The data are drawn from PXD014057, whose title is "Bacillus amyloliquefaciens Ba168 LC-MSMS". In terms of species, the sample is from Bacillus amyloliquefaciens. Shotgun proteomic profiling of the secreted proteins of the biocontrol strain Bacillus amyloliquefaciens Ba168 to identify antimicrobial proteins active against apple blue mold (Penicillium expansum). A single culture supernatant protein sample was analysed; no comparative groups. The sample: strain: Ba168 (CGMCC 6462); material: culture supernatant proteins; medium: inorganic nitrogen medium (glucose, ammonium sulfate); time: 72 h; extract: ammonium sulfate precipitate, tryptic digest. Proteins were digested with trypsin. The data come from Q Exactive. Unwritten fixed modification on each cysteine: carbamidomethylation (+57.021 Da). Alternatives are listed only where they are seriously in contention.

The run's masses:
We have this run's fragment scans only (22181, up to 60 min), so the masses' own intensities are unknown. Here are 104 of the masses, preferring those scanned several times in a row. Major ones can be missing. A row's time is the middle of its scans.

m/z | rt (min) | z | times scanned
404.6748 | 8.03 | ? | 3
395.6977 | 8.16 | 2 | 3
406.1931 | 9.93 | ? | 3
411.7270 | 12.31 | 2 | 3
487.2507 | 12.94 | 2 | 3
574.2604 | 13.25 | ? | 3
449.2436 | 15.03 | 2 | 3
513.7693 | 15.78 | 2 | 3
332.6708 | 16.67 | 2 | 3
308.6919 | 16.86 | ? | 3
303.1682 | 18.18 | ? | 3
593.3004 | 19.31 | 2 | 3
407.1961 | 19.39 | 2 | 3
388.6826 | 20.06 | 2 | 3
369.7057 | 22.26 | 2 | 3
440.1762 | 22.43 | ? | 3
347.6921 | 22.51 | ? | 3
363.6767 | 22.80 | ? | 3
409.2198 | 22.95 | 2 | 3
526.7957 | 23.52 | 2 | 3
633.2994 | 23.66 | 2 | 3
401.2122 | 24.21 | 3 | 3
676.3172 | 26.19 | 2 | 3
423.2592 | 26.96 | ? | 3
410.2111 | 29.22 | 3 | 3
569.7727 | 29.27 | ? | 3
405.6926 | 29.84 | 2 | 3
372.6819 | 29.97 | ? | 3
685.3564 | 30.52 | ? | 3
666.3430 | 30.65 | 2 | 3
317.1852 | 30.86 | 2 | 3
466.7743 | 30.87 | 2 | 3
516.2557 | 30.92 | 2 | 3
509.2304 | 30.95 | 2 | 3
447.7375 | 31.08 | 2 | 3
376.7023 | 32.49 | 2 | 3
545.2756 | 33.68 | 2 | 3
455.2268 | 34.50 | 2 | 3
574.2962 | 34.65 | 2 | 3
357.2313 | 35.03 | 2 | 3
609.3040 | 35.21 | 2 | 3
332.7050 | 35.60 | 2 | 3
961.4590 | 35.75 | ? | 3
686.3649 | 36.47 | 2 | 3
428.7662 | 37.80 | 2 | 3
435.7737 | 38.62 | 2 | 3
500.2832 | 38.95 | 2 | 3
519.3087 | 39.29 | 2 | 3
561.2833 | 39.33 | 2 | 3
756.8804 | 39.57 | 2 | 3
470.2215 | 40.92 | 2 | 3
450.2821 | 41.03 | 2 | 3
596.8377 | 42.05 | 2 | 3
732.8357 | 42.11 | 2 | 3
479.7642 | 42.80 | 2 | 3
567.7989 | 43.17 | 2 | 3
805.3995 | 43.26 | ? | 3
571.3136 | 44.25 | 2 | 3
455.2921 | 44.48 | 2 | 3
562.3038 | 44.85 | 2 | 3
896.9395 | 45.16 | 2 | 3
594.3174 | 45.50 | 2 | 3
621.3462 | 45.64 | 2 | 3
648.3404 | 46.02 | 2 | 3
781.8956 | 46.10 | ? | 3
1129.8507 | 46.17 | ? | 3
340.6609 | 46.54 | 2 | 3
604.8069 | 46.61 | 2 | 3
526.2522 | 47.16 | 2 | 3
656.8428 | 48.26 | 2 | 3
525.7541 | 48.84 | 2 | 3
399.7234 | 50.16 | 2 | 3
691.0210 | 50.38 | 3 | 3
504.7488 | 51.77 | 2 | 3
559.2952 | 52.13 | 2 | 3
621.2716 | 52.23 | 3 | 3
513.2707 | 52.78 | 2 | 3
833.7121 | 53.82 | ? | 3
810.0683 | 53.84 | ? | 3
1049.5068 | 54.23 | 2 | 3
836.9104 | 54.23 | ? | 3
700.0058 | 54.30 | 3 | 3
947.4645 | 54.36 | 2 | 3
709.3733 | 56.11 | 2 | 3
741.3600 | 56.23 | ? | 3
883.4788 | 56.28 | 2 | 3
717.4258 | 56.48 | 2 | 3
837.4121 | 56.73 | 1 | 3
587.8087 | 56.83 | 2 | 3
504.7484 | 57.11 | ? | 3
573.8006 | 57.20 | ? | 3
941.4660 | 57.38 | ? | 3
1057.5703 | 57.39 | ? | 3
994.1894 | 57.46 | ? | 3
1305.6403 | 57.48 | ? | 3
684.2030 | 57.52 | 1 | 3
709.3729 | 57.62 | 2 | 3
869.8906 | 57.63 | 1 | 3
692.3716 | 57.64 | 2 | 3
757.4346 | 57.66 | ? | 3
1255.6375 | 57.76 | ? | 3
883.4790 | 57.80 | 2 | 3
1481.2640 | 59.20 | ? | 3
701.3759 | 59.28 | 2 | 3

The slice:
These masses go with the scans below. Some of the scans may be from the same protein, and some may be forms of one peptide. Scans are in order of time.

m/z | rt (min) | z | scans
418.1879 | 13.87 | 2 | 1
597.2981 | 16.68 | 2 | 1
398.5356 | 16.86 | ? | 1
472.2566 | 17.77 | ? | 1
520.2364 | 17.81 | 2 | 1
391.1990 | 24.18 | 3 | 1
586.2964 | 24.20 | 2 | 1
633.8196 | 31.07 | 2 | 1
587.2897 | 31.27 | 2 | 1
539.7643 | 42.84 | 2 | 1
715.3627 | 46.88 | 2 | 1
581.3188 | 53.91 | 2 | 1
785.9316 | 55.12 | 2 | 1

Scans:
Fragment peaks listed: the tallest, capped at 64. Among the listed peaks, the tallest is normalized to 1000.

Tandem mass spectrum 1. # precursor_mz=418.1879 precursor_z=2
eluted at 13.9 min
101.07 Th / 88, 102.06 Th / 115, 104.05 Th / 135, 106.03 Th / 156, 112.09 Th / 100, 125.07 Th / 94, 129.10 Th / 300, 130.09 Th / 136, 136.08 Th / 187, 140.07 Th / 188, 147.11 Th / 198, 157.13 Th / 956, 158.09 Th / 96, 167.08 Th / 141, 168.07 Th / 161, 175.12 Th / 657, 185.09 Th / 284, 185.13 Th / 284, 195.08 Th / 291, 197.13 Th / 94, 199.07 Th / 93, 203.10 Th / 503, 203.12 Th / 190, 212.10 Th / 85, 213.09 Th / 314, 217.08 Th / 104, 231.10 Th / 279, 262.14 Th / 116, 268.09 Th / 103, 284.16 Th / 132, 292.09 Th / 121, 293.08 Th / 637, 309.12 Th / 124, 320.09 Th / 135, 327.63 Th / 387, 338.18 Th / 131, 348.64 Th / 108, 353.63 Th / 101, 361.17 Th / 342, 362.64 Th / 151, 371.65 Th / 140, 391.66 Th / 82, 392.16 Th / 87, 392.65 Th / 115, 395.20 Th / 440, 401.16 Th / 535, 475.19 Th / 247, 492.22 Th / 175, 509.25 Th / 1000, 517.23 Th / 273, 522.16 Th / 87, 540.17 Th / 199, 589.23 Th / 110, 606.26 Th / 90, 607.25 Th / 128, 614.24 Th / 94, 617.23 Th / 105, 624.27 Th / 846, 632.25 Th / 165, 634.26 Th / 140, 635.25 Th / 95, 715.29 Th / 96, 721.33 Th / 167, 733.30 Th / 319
Labelled peaks: 175.12 -> y1 +R; 338.18 -> y2 +Y; 395.20 -> y3 +G; 509.25 -> y4 +N; 624.27 -> y5 +D; 721.33 -> y6 +P; 361.17 -> y6^2+; 212.10 -> b2 +NP; 158.09 -> y1-17; 492.22 -> y4-17; 606.26 -> y5-18; 607.25 -> y5-17; 195.08 -> b2-17; 309.12 -> b3-18; 112.09 -> imm. R-17; 136.08 -> imm. Y
Peptide matches:
#1 NPDNGYR: almost certain
Source protein: MerR family transcriptional regulator (PV946_17860, A0AAP3YHD0)

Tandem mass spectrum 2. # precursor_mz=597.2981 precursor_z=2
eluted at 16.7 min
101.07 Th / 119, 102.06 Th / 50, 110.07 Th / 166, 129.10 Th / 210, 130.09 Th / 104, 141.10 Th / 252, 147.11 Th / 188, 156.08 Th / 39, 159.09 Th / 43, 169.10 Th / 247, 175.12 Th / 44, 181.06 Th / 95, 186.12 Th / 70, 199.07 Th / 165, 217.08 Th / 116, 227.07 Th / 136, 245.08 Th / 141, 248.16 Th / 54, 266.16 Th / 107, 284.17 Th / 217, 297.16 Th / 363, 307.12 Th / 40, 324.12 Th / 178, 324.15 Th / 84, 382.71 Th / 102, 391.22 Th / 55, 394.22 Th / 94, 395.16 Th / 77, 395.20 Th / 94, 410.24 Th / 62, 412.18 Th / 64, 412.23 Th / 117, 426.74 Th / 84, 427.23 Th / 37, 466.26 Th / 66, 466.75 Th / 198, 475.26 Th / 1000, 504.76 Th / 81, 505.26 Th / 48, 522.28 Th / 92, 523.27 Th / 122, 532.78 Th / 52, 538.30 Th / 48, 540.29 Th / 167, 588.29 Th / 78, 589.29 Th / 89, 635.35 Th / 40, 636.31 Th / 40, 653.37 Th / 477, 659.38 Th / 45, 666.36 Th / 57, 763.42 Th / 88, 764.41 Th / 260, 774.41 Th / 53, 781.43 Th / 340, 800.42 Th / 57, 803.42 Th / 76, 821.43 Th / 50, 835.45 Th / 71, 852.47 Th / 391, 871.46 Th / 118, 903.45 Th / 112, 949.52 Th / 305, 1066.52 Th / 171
Labelled peaks: 147.11 -> y1 +K; 284.17 -> y2 +H; 412.23 -> y3 +Q; 540.29 -> y4 +Q; 653.37 -> y5 +L; 781.43 -> y6 +Q; 391.22 -> y6^2+; 852.47 -> y7 +A; 426.74 -> y7^2+; 949.52 -> y8 +P; 475.26 -> y8^2+; 532.78 -> y9^2+ +D; 245.08 -> b2 +ED; 129.10 -> y1-18; 130.09 -> y1-17; 266.16 -> y2-18; 394.22 -> y3-18; 395.20 -> y3-17; 522.28 -> y4-18; 764.41 -> y6-17; 382.71 -> y6-17^2+; 835.45 -> y7-17; 466.75 -> y8-17^2+; 227.07 -> b2-18; 324.12 -> b3-18; 395.16 -> b4-18; 102.06 -> a1; 217.08 -> a2; 588.29 -> p-18^2+; 141.10 -> internal PA-28; 169.10 -> internal PA; 297.16 -> internal PAQ; 410.24 -> internal PAQL; 412.18 -> internal DPAQ; 538.30 -> internal PAQLQ; 666.36 -> internal PAQLQQ; 101.07 -> imm. Q; 110.07 -> imm. H
Peptide matches:
#1 EDPAQLQQHK: almost certain
Source protein: MerR family transcriptional regulator (PV946_17860, A0AAP3YHD0)

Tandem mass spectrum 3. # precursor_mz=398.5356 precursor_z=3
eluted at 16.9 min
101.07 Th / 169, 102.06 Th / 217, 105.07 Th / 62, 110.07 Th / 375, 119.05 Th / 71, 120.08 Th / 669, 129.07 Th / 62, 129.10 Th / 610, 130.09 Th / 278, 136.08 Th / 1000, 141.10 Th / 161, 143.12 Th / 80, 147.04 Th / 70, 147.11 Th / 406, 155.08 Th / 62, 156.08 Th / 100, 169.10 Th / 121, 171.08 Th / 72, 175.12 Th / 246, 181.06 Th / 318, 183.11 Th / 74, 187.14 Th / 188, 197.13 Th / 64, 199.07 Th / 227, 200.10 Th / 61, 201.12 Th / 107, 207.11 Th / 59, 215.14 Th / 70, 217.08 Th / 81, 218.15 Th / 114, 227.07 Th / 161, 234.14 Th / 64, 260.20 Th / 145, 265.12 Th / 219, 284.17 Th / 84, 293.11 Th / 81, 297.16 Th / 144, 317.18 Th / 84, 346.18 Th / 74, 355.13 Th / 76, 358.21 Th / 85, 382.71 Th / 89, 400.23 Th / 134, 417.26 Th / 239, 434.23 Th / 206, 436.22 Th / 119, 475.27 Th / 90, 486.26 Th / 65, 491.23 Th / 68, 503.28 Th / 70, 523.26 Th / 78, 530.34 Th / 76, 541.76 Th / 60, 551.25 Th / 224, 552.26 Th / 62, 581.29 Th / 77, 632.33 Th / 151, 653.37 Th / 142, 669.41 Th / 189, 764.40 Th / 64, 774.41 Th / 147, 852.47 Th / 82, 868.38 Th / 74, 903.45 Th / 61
The same neutral mass as scan 2, at another charge and at about the same time. Shared peaks include that scan's y1, y2, y5 and y7.
Labelled peaks: 147.11 -> y1 +K; 284.17 -> y2 +H; 653.37 -> y5 +LQQ; 852.47 -> y7 +AQ; 317.18 -> y8^3+ +P; 129.10 -> y1-18; 130.09 -> y1-17; 523.26 -> y4-17; 764.40 -> y6-17; 382.71 -> y6-17^2+; 227.07 -> b2-18; 102.06 -> a1; 217.08 -> a2; 297.16 -> internal PAQ; 101.07 -> imm. Q; 110.07 -> imm. H
Peptide matches:
#1 EDPAQLQQHK: highly likely
Source protein: MerR family transcriptional regulator (PV946_17860, A0AAP3YHD0)

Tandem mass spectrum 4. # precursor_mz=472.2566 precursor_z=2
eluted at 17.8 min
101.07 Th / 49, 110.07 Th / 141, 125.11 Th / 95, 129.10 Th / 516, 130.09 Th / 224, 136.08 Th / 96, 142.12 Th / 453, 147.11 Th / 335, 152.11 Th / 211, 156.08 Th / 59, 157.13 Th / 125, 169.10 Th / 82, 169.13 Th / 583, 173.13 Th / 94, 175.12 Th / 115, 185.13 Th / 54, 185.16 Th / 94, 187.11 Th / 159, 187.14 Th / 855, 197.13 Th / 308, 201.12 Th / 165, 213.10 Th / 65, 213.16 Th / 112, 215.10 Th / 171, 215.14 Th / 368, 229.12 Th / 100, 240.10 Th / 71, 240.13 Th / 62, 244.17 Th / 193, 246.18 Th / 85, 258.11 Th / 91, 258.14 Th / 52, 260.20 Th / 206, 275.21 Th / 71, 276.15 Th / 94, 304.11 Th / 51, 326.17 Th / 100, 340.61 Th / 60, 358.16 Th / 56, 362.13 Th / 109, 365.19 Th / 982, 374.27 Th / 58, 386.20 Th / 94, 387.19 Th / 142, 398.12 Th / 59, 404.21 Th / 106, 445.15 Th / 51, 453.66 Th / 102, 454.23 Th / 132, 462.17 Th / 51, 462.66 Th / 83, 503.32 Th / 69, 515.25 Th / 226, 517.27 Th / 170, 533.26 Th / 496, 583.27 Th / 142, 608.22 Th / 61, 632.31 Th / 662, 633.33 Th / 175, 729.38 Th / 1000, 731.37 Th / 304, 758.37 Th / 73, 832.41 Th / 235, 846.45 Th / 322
Labelled peaks: 147.11 -> y1 +K; 276.15 -> y2 +E; 404.21 -> y3 +Q; 533.26 -> y4 +E; 729.38 -> y6 +PV; 365.19 -> y6^2+; 215.14 -> b2 +LT; 129.10 -> y1-18; 130.09 -> y1-17; 258.14 -> y2-18; 386.20 -> y3-18; 387.19 -> y3-17; 515.25 -> y4-18; 197.13 -> b2-18; 187.14 -> a2; 201.12 -> internal VE-28; 229.12 -> internal VE; 240.10 -> internal EQ-18; 258.11 -> internal EQ; 326.17 -> internal PVE; 454.23 -> internal PVEQ; 583.27 -> internal PVEQE; 101.07 -> imm. Q
Peptide matches:
#1 LTPVEQEK: almost certain
Source protein: Urease subunit gamma (ureA, A0AAP4DHM7)

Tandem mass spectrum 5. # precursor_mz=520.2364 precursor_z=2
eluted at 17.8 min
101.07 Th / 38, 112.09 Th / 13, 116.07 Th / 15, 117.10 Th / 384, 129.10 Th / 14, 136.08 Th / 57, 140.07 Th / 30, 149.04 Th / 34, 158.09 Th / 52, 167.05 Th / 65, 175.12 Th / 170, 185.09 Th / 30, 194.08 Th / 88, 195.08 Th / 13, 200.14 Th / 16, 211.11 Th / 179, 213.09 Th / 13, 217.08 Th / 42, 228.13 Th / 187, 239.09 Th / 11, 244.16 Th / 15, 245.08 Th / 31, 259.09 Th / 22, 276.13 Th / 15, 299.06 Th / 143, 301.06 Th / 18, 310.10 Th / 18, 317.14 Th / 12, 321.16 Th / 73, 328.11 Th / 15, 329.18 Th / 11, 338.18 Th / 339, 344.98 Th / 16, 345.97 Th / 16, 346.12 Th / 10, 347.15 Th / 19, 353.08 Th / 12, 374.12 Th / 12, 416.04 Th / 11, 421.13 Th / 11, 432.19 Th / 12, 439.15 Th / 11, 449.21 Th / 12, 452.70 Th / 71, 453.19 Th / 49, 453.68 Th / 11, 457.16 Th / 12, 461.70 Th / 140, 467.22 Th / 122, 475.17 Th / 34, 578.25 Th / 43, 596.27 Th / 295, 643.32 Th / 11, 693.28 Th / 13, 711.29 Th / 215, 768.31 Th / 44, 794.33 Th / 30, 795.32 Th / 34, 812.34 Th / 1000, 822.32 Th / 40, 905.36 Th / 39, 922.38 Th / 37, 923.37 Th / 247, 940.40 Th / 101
Labelled peaks: 175.12 -> y1 +R; 338.18 -> y2 +Y; 467.22 -> y3 +E; 596.27 -> y4 +E; 711.29 -> y5 +D; 812.34 -> y6 +T; 940.40 -> y7 +Q; 228.13 -> b2 +VQ; 329.18 -> b3 +T; 158.09 -> y1-17; 321.16 -> y2-17; 449.21 -> y3-18; 578.25 -> y4-18; 693.28 -> y5-18; 347.15 -> y5-18^2+; 794.33 -> y6-18; 922.38 -> y7-18; 923.37 -> y7-17; 461.70 -> y7-18^2+; 211.11 -> b2-17; 200.14 -> a2; 217.08 -> internal TD; 245.08 -> internal DE; 328.11 -> internal TDE-18; 346.12 -> internal TDE; 374.12 -> internal DEE; 475.17 -> internal TDEE; 101.07 -> imm. Q; 112.09 -> imm. R-17; 136.08 -> imm. Y
Peptide matches:
#1 VQTDEEYR: almost certain
Source protein: MerR family transcriptional regulator (PV946_17860, A0AAP3YHD0)

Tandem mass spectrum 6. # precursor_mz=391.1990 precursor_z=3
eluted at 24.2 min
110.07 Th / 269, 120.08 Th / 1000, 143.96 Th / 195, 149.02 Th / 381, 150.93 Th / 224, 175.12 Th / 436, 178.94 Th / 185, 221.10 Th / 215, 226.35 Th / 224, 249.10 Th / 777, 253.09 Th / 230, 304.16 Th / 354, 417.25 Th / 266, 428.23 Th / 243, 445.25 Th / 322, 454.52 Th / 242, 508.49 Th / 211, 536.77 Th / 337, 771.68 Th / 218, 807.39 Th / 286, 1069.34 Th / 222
Labelled peaks: 175.12 -> y1 +R; 304.16 -> y2 +E; 417.25 -> y3 +I; 807.39 -> y6 +DQF; 253.09 -> internal HD; 110.07 -> imm. H; 120.08 -> imm. F
Peptide matches:
#1 VQHDQFIER: almost certain
Source protein: MerR family transcriptional regulator (PV946_17860, A0AAP3YHD0)

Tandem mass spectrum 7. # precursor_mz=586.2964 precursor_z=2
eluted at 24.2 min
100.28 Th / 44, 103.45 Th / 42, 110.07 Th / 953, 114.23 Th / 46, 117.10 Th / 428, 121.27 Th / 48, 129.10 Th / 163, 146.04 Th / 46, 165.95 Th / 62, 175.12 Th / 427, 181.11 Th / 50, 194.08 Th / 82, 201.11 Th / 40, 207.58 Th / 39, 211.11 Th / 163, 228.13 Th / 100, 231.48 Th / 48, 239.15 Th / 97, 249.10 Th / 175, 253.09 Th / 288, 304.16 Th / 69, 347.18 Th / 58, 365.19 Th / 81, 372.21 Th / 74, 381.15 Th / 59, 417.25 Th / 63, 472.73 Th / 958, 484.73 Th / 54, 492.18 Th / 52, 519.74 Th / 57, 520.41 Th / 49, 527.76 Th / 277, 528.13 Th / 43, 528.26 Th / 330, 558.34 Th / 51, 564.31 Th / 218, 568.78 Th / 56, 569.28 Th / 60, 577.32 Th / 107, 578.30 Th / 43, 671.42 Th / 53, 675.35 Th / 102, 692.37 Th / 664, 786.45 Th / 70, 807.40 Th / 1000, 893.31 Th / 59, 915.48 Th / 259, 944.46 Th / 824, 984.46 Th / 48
The same neutral mass as scan 6, at another charge and at about the same time. Shared peaks include that scan's y1, y2, y3 and y6.
Labelled peaks: 175.12 -> y1 +R; 304.16 -> y2 +E; 417.25 -> y3 +I; 564.31 -> y4 +F; 692.37 -> y5 +Q; 807.40 -> y6 +D; 944.46 -> y7 +H; 472.73 -> y7^2+; 228.13 -> b2 +VQ; 365.19 -> b3 +H; 675.35 -> y5-17; 527.76 -> y8-18^2+; 528.26 -> y8-17^2+; 211.11 -> b2-17; 347.18 -> b3-18; 253.09 -> internal HD; 381.15 -> internal QHD; 110.07 -> imm. H
Peptide matches:
#1 VQHDQFIER: almost certain
Source protein: MerR family transcriptional regulator (PV946_17860, A0AAP3YHD0)
Likely interfering peptide: QKEDIIQAAR (2+, m/z 586.32): 558.34 -> y5; 671.42 -> y6; 786.45 -> y7; 915.48 -> y8

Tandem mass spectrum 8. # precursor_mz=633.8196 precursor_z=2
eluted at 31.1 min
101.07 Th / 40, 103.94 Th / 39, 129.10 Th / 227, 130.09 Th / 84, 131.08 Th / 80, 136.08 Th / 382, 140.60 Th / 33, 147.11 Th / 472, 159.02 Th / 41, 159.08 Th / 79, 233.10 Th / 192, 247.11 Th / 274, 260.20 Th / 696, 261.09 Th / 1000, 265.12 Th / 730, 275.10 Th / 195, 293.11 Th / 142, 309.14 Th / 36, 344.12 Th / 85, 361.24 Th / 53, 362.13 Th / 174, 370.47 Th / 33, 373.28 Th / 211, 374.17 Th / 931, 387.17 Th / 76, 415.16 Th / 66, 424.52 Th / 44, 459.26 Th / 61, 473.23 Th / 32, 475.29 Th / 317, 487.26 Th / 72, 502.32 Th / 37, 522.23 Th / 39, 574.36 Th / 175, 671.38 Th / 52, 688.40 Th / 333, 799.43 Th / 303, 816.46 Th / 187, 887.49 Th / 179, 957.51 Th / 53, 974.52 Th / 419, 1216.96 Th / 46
Labelled peaks: 147.11 -> y1 +K; 260.20 -> y2 +L; 361.24 -> y3 +T; 475.29 -> y4 +N; 574.36 -> y5 +V; 688.40 -> y6 +N; 816.46 -> y7 +Q; 887.49 -> y8 +A; 974.52 -> y9 +S; 293.11 -> b2 +EY; 129.10 -> y1-18; 130.09 -> y1-17; 671.38 -> y6-17; 799.43 -> y7-17; 275.10 -> b2-18; 362.13 -> b3-18; 265.12 -> a2; 131.08 -> internal SA-28; 159.08 -> internal SA; 101.07 -> imm. Q; 136.08 -> imm. Y
Peptide matches:
#1 EYSAQNVNTLK: almost certain
Source protein: MerR family transcriptional regulator (PV946_17860, A0AAP3YHD0)

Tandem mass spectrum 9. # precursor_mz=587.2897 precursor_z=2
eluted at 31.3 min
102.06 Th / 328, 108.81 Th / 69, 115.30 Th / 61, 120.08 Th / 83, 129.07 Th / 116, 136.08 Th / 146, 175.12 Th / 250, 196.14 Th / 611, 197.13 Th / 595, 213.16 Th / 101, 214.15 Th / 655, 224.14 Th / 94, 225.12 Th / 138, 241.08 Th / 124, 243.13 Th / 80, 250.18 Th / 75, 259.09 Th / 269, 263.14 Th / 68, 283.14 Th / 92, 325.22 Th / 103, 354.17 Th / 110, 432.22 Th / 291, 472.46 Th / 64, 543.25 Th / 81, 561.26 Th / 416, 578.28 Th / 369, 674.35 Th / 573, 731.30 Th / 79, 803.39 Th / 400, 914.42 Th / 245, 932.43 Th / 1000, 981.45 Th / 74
Labelled peaks: 175.12 -> y1 +R; 432.22 -> y3 +QE; 561.26 -> y4 +E; 674.35 -> y5 +L; 803.39 -> y6 +E; 932.43 -> y7 +E; 543.25 -> y4-18; 914.42 -> y7-18; 224.14 -> b2-18; 225.12 -> b2-17; 354.17 -> b3-17; 981.45 -> b8-18; 214.15 -> a2; 578.28 -> p-18^2+; 241.08 -> internal EE-18; 243.13 -> internal IE; 259.09 -> internal EE; 102.06 -> imm. E
Peptide matches:
#1 QIEELEQER: almost certain
Source protein: MerR family transcriptional regulator (PV946_17860, A0AAP3YHD0)

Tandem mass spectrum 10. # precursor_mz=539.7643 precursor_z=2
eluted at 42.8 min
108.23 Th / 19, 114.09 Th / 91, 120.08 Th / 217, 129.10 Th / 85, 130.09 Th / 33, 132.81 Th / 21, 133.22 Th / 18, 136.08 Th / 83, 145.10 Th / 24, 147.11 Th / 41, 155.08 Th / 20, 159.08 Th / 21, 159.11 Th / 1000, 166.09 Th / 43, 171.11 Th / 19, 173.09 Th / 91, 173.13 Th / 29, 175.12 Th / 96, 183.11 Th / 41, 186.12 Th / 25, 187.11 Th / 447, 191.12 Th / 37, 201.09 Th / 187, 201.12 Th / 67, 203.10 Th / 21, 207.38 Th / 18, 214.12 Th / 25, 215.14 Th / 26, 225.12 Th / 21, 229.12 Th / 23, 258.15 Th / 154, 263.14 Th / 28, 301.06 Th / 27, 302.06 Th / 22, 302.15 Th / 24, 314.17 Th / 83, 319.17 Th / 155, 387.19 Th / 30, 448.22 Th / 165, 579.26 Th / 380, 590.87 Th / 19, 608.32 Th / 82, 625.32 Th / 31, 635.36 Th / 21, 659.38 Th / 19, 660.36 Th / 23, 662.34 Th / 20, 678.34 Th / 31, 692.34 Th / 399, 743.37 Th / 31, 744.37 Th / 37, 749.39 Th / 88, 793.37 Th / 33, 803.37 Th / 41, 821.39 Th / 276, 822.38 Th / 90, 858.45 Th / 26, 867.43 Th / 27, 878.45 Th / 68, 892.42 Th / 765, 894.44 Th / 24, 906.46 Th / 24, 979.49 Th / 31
Labelled peaks: 175.12 -> y1 +R; 319.17 -> y3 +SG; 448.22 -> y4 +E; 579.26 -> y5 +M; 692.34 -> y6 +L; 821.39 -> y7 +E; 892.42 -> y8 +A; 187.11 -> b2 +SV; 258.15 -> b3 +A; 387.19 -> b4 +E; 302.15 -> y3-17; 803.37 -> y7-18; 159.11 -> a2; 171.11 -> internal VA; 173.09 -> internal AE-28; 201.09 -> internal AE; 314.17 -> internal AEL
Peptide matches:
#1 SVAELMESGR: almost certain
Source protein: Urease subunit gamma (ureA, A0AAP4DHM7)

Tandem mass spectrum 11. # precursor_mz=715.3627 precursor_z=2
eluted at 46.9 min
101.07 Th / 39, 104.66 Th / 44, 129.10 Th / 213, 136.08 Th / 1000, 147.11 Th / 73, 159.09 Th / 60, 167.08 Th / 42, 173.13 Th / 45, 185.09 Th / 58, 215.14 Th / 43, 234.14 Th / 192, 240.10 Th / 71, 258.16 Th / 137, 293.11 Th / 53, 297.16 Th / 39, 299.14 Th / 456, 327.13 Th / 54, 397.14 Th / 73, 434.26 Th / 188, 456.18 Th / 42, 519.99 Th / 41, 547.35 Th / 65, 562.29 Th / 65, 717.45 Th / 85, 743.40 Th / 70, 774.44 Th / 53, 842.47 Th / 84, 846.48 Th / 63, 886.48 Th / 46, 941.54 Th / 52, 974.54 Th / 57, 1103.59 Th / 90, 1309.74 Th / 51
Labelled peaks: 147.11 -> y1 +K; 234.14 -> y2 +S; 434.26 -> y4 +TV; 547.35 -> y5 +I; 717.45 -> y7 +GL; 846.48 -> y8 +E; 974.54 -> y9 +Q; 1103.59 -> y10 +E; 327.13 -> b2 +YY; 456.18 -> b3 +E; 129.10 -> y1-18; 299.14 -> a2; 215.14 -> internal IT; 293.11 -> internal YE; 101.07 -> imm. Q; 136.08 -> imm. Y
Peptide matches:
#1 YYEQEGLITVSK: almost certain
Source protein: MerR family transcriptional regulator (PV946_17860, A0AAP3YHD0)

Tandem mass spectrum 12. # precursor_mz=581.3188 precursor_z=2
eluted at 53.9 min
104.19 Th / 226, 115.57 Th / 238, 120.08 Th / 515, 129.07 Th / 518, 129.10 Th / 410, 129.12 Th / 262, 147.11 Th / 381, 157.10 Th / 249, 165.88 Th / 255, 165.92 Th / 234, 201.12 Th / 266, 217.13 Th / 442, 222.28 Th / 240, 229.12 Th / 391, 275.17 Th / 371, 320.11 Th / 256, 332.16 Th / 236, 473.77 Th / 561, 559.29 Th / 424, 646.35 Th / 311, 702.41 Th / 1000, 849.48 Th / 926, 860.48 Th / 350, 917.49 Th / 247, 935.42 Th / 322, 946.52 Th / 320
Labelled peaks: 147.11 -> y1 +K; 275.17 -> y2 +Q; 702.41 -> y6; 849.48 -> y7 +F; 946.52 -> y8 +P; 473.77 -> y8^2+; 129.07 -> b2 +AG; 129.10 -> y1-18; 332.16 -> internal SPF; 559.29 -> internal PFSNL; 120.08 -> imm. F
Peptide matches:
#1 AGSPFSNLLQK: highly likely
Source protein: MerR family transcriptional regulator (PV946_17860, A0AAP3YHD0)

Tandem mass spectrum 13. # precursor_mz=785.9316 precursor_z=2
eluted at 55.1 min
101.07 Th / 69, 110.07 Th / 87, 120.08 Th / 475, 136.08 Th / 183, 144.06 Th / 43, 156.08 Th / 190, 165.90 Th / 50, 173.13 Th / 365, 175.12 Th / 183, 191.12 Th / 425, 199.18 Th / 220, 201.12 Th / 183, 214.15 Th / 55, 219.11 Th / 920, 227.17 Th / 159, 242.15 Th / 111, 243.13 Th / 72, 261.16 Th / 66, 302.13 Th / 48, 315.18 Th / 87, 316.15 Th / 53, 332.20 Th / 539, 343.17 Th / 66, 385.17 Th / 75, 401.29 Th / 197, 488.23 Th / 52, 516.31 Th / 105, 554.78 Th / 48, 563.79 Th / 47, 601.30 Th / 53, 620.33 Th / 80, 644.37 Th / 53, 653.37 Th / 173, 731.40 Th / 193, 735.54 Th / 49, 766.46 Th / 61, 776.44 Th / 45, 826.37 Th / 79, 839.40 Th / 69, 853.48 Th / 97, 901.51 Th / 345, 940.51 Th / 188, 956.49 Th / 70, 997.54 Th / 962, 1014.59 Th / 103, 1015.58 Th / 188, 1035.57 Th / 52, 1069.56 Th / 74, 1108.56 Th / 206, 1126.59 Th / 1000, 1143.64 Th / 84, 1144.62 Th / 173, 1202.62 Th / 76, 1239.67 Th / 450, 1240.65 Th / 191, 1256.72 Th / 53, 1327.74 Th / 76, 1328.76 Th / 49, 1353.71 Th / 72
Labelled peaks: 175.12 -> y1 +R; 401.29 -> y3 +IL; 516.31 -> y4 +D; 653.37 -> y5 +H; 766.46 -> y6 +L; 853.48 -> y7 +S; 940.51 -> y8 +S; 997.54 -> y9 +G; 1126.59 -> y10 +E; 563.79 -> y10^2+; 1239.67 -> y11 +L; 620.33 -> y11^2+; 219.11 -> b2 +AF; 332.20 -> b3 +L; 1108.56 -> y10-18; 554.78 -> y10-18^2+; 191.12 -> a2; 173.13 -> internal SL-28; 199.18 -> internal LL-28; 201.12 -> internal SL; 227.17 -> internal LL; 243.13 -> internal LE; 261.16 -> internal FL; 110.07 -> imm. H; 120.08 -> imm. F
Peptide matches:
#1 AFLLEGSSLHDILR: almost certain
Source protein: MerR family transcriptional regulator (PV946_17860, A0AAP3YHD0)

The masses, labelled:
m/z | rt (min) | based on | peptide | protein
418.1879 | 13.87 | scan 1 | NPDNGYR | MerR family transcriptional regulator (A0AAP3YHD0)
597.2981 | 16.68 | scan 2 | EDPAQLQQHK | MerR family transcriptional regulator (A0AAP3YHD0)
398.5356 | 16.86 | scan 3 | EDPAQLQQHK | MerR family transcriptional regulator (A0AAP3YHD0)
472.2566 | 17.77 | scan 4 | LTPVEQEK | ureA
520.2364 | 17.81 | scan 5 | VQTDEEYR | MerR family transcriptional regulator (A0AAP3YHD0)
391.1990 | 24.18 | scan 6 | VQHDQFIER | MerR family transcriptional regulator (A0AAP3YHD0)
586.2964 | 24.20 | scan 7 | VQHDQFIER | MerR family transcriptional regulator (A0AAP3YHD0)
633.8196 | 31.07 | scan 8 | EYSAQNVNTLK | MerR family transcriptional regulator (A0AAP3YHD0)
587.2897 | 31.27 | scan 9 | QIEELEQER | MerR family transcriptional regulator (A0AAP3YHD0)
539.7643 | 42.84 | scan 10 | SVAELMESGR | ureA
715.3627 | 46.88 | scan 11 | YYEQEGLITVSK | MerR family transcriptional regulator (A0AAP3YHD0)
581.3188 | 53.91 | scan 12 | AGSPFSNLLQK | MerR family transcriptional regulator (A0AAP3YHD0)
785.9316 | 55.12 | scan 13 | AFLLEGSSLHDILR | MerR family transcriptional regulator (A0AAP3YHD0)

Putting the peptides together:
- Scans 1, 2, 3, 5, 6, 7, 8, 9, 11, 12 and 13: 9 peptides of MerR family transcriptional regulator (PV946_17860, A0AAP3YHD0). These scans cover residues 19-48, 65-78, 87-95, 192-210, 233-240 and 258-268 of its 308 residues.
- Scans 4 and 10: 2 peptides of Urease subunit gamma (ureA, A0AAP4DHM7). These scans cover residues 3-10 and 52-61 of its 105 residues.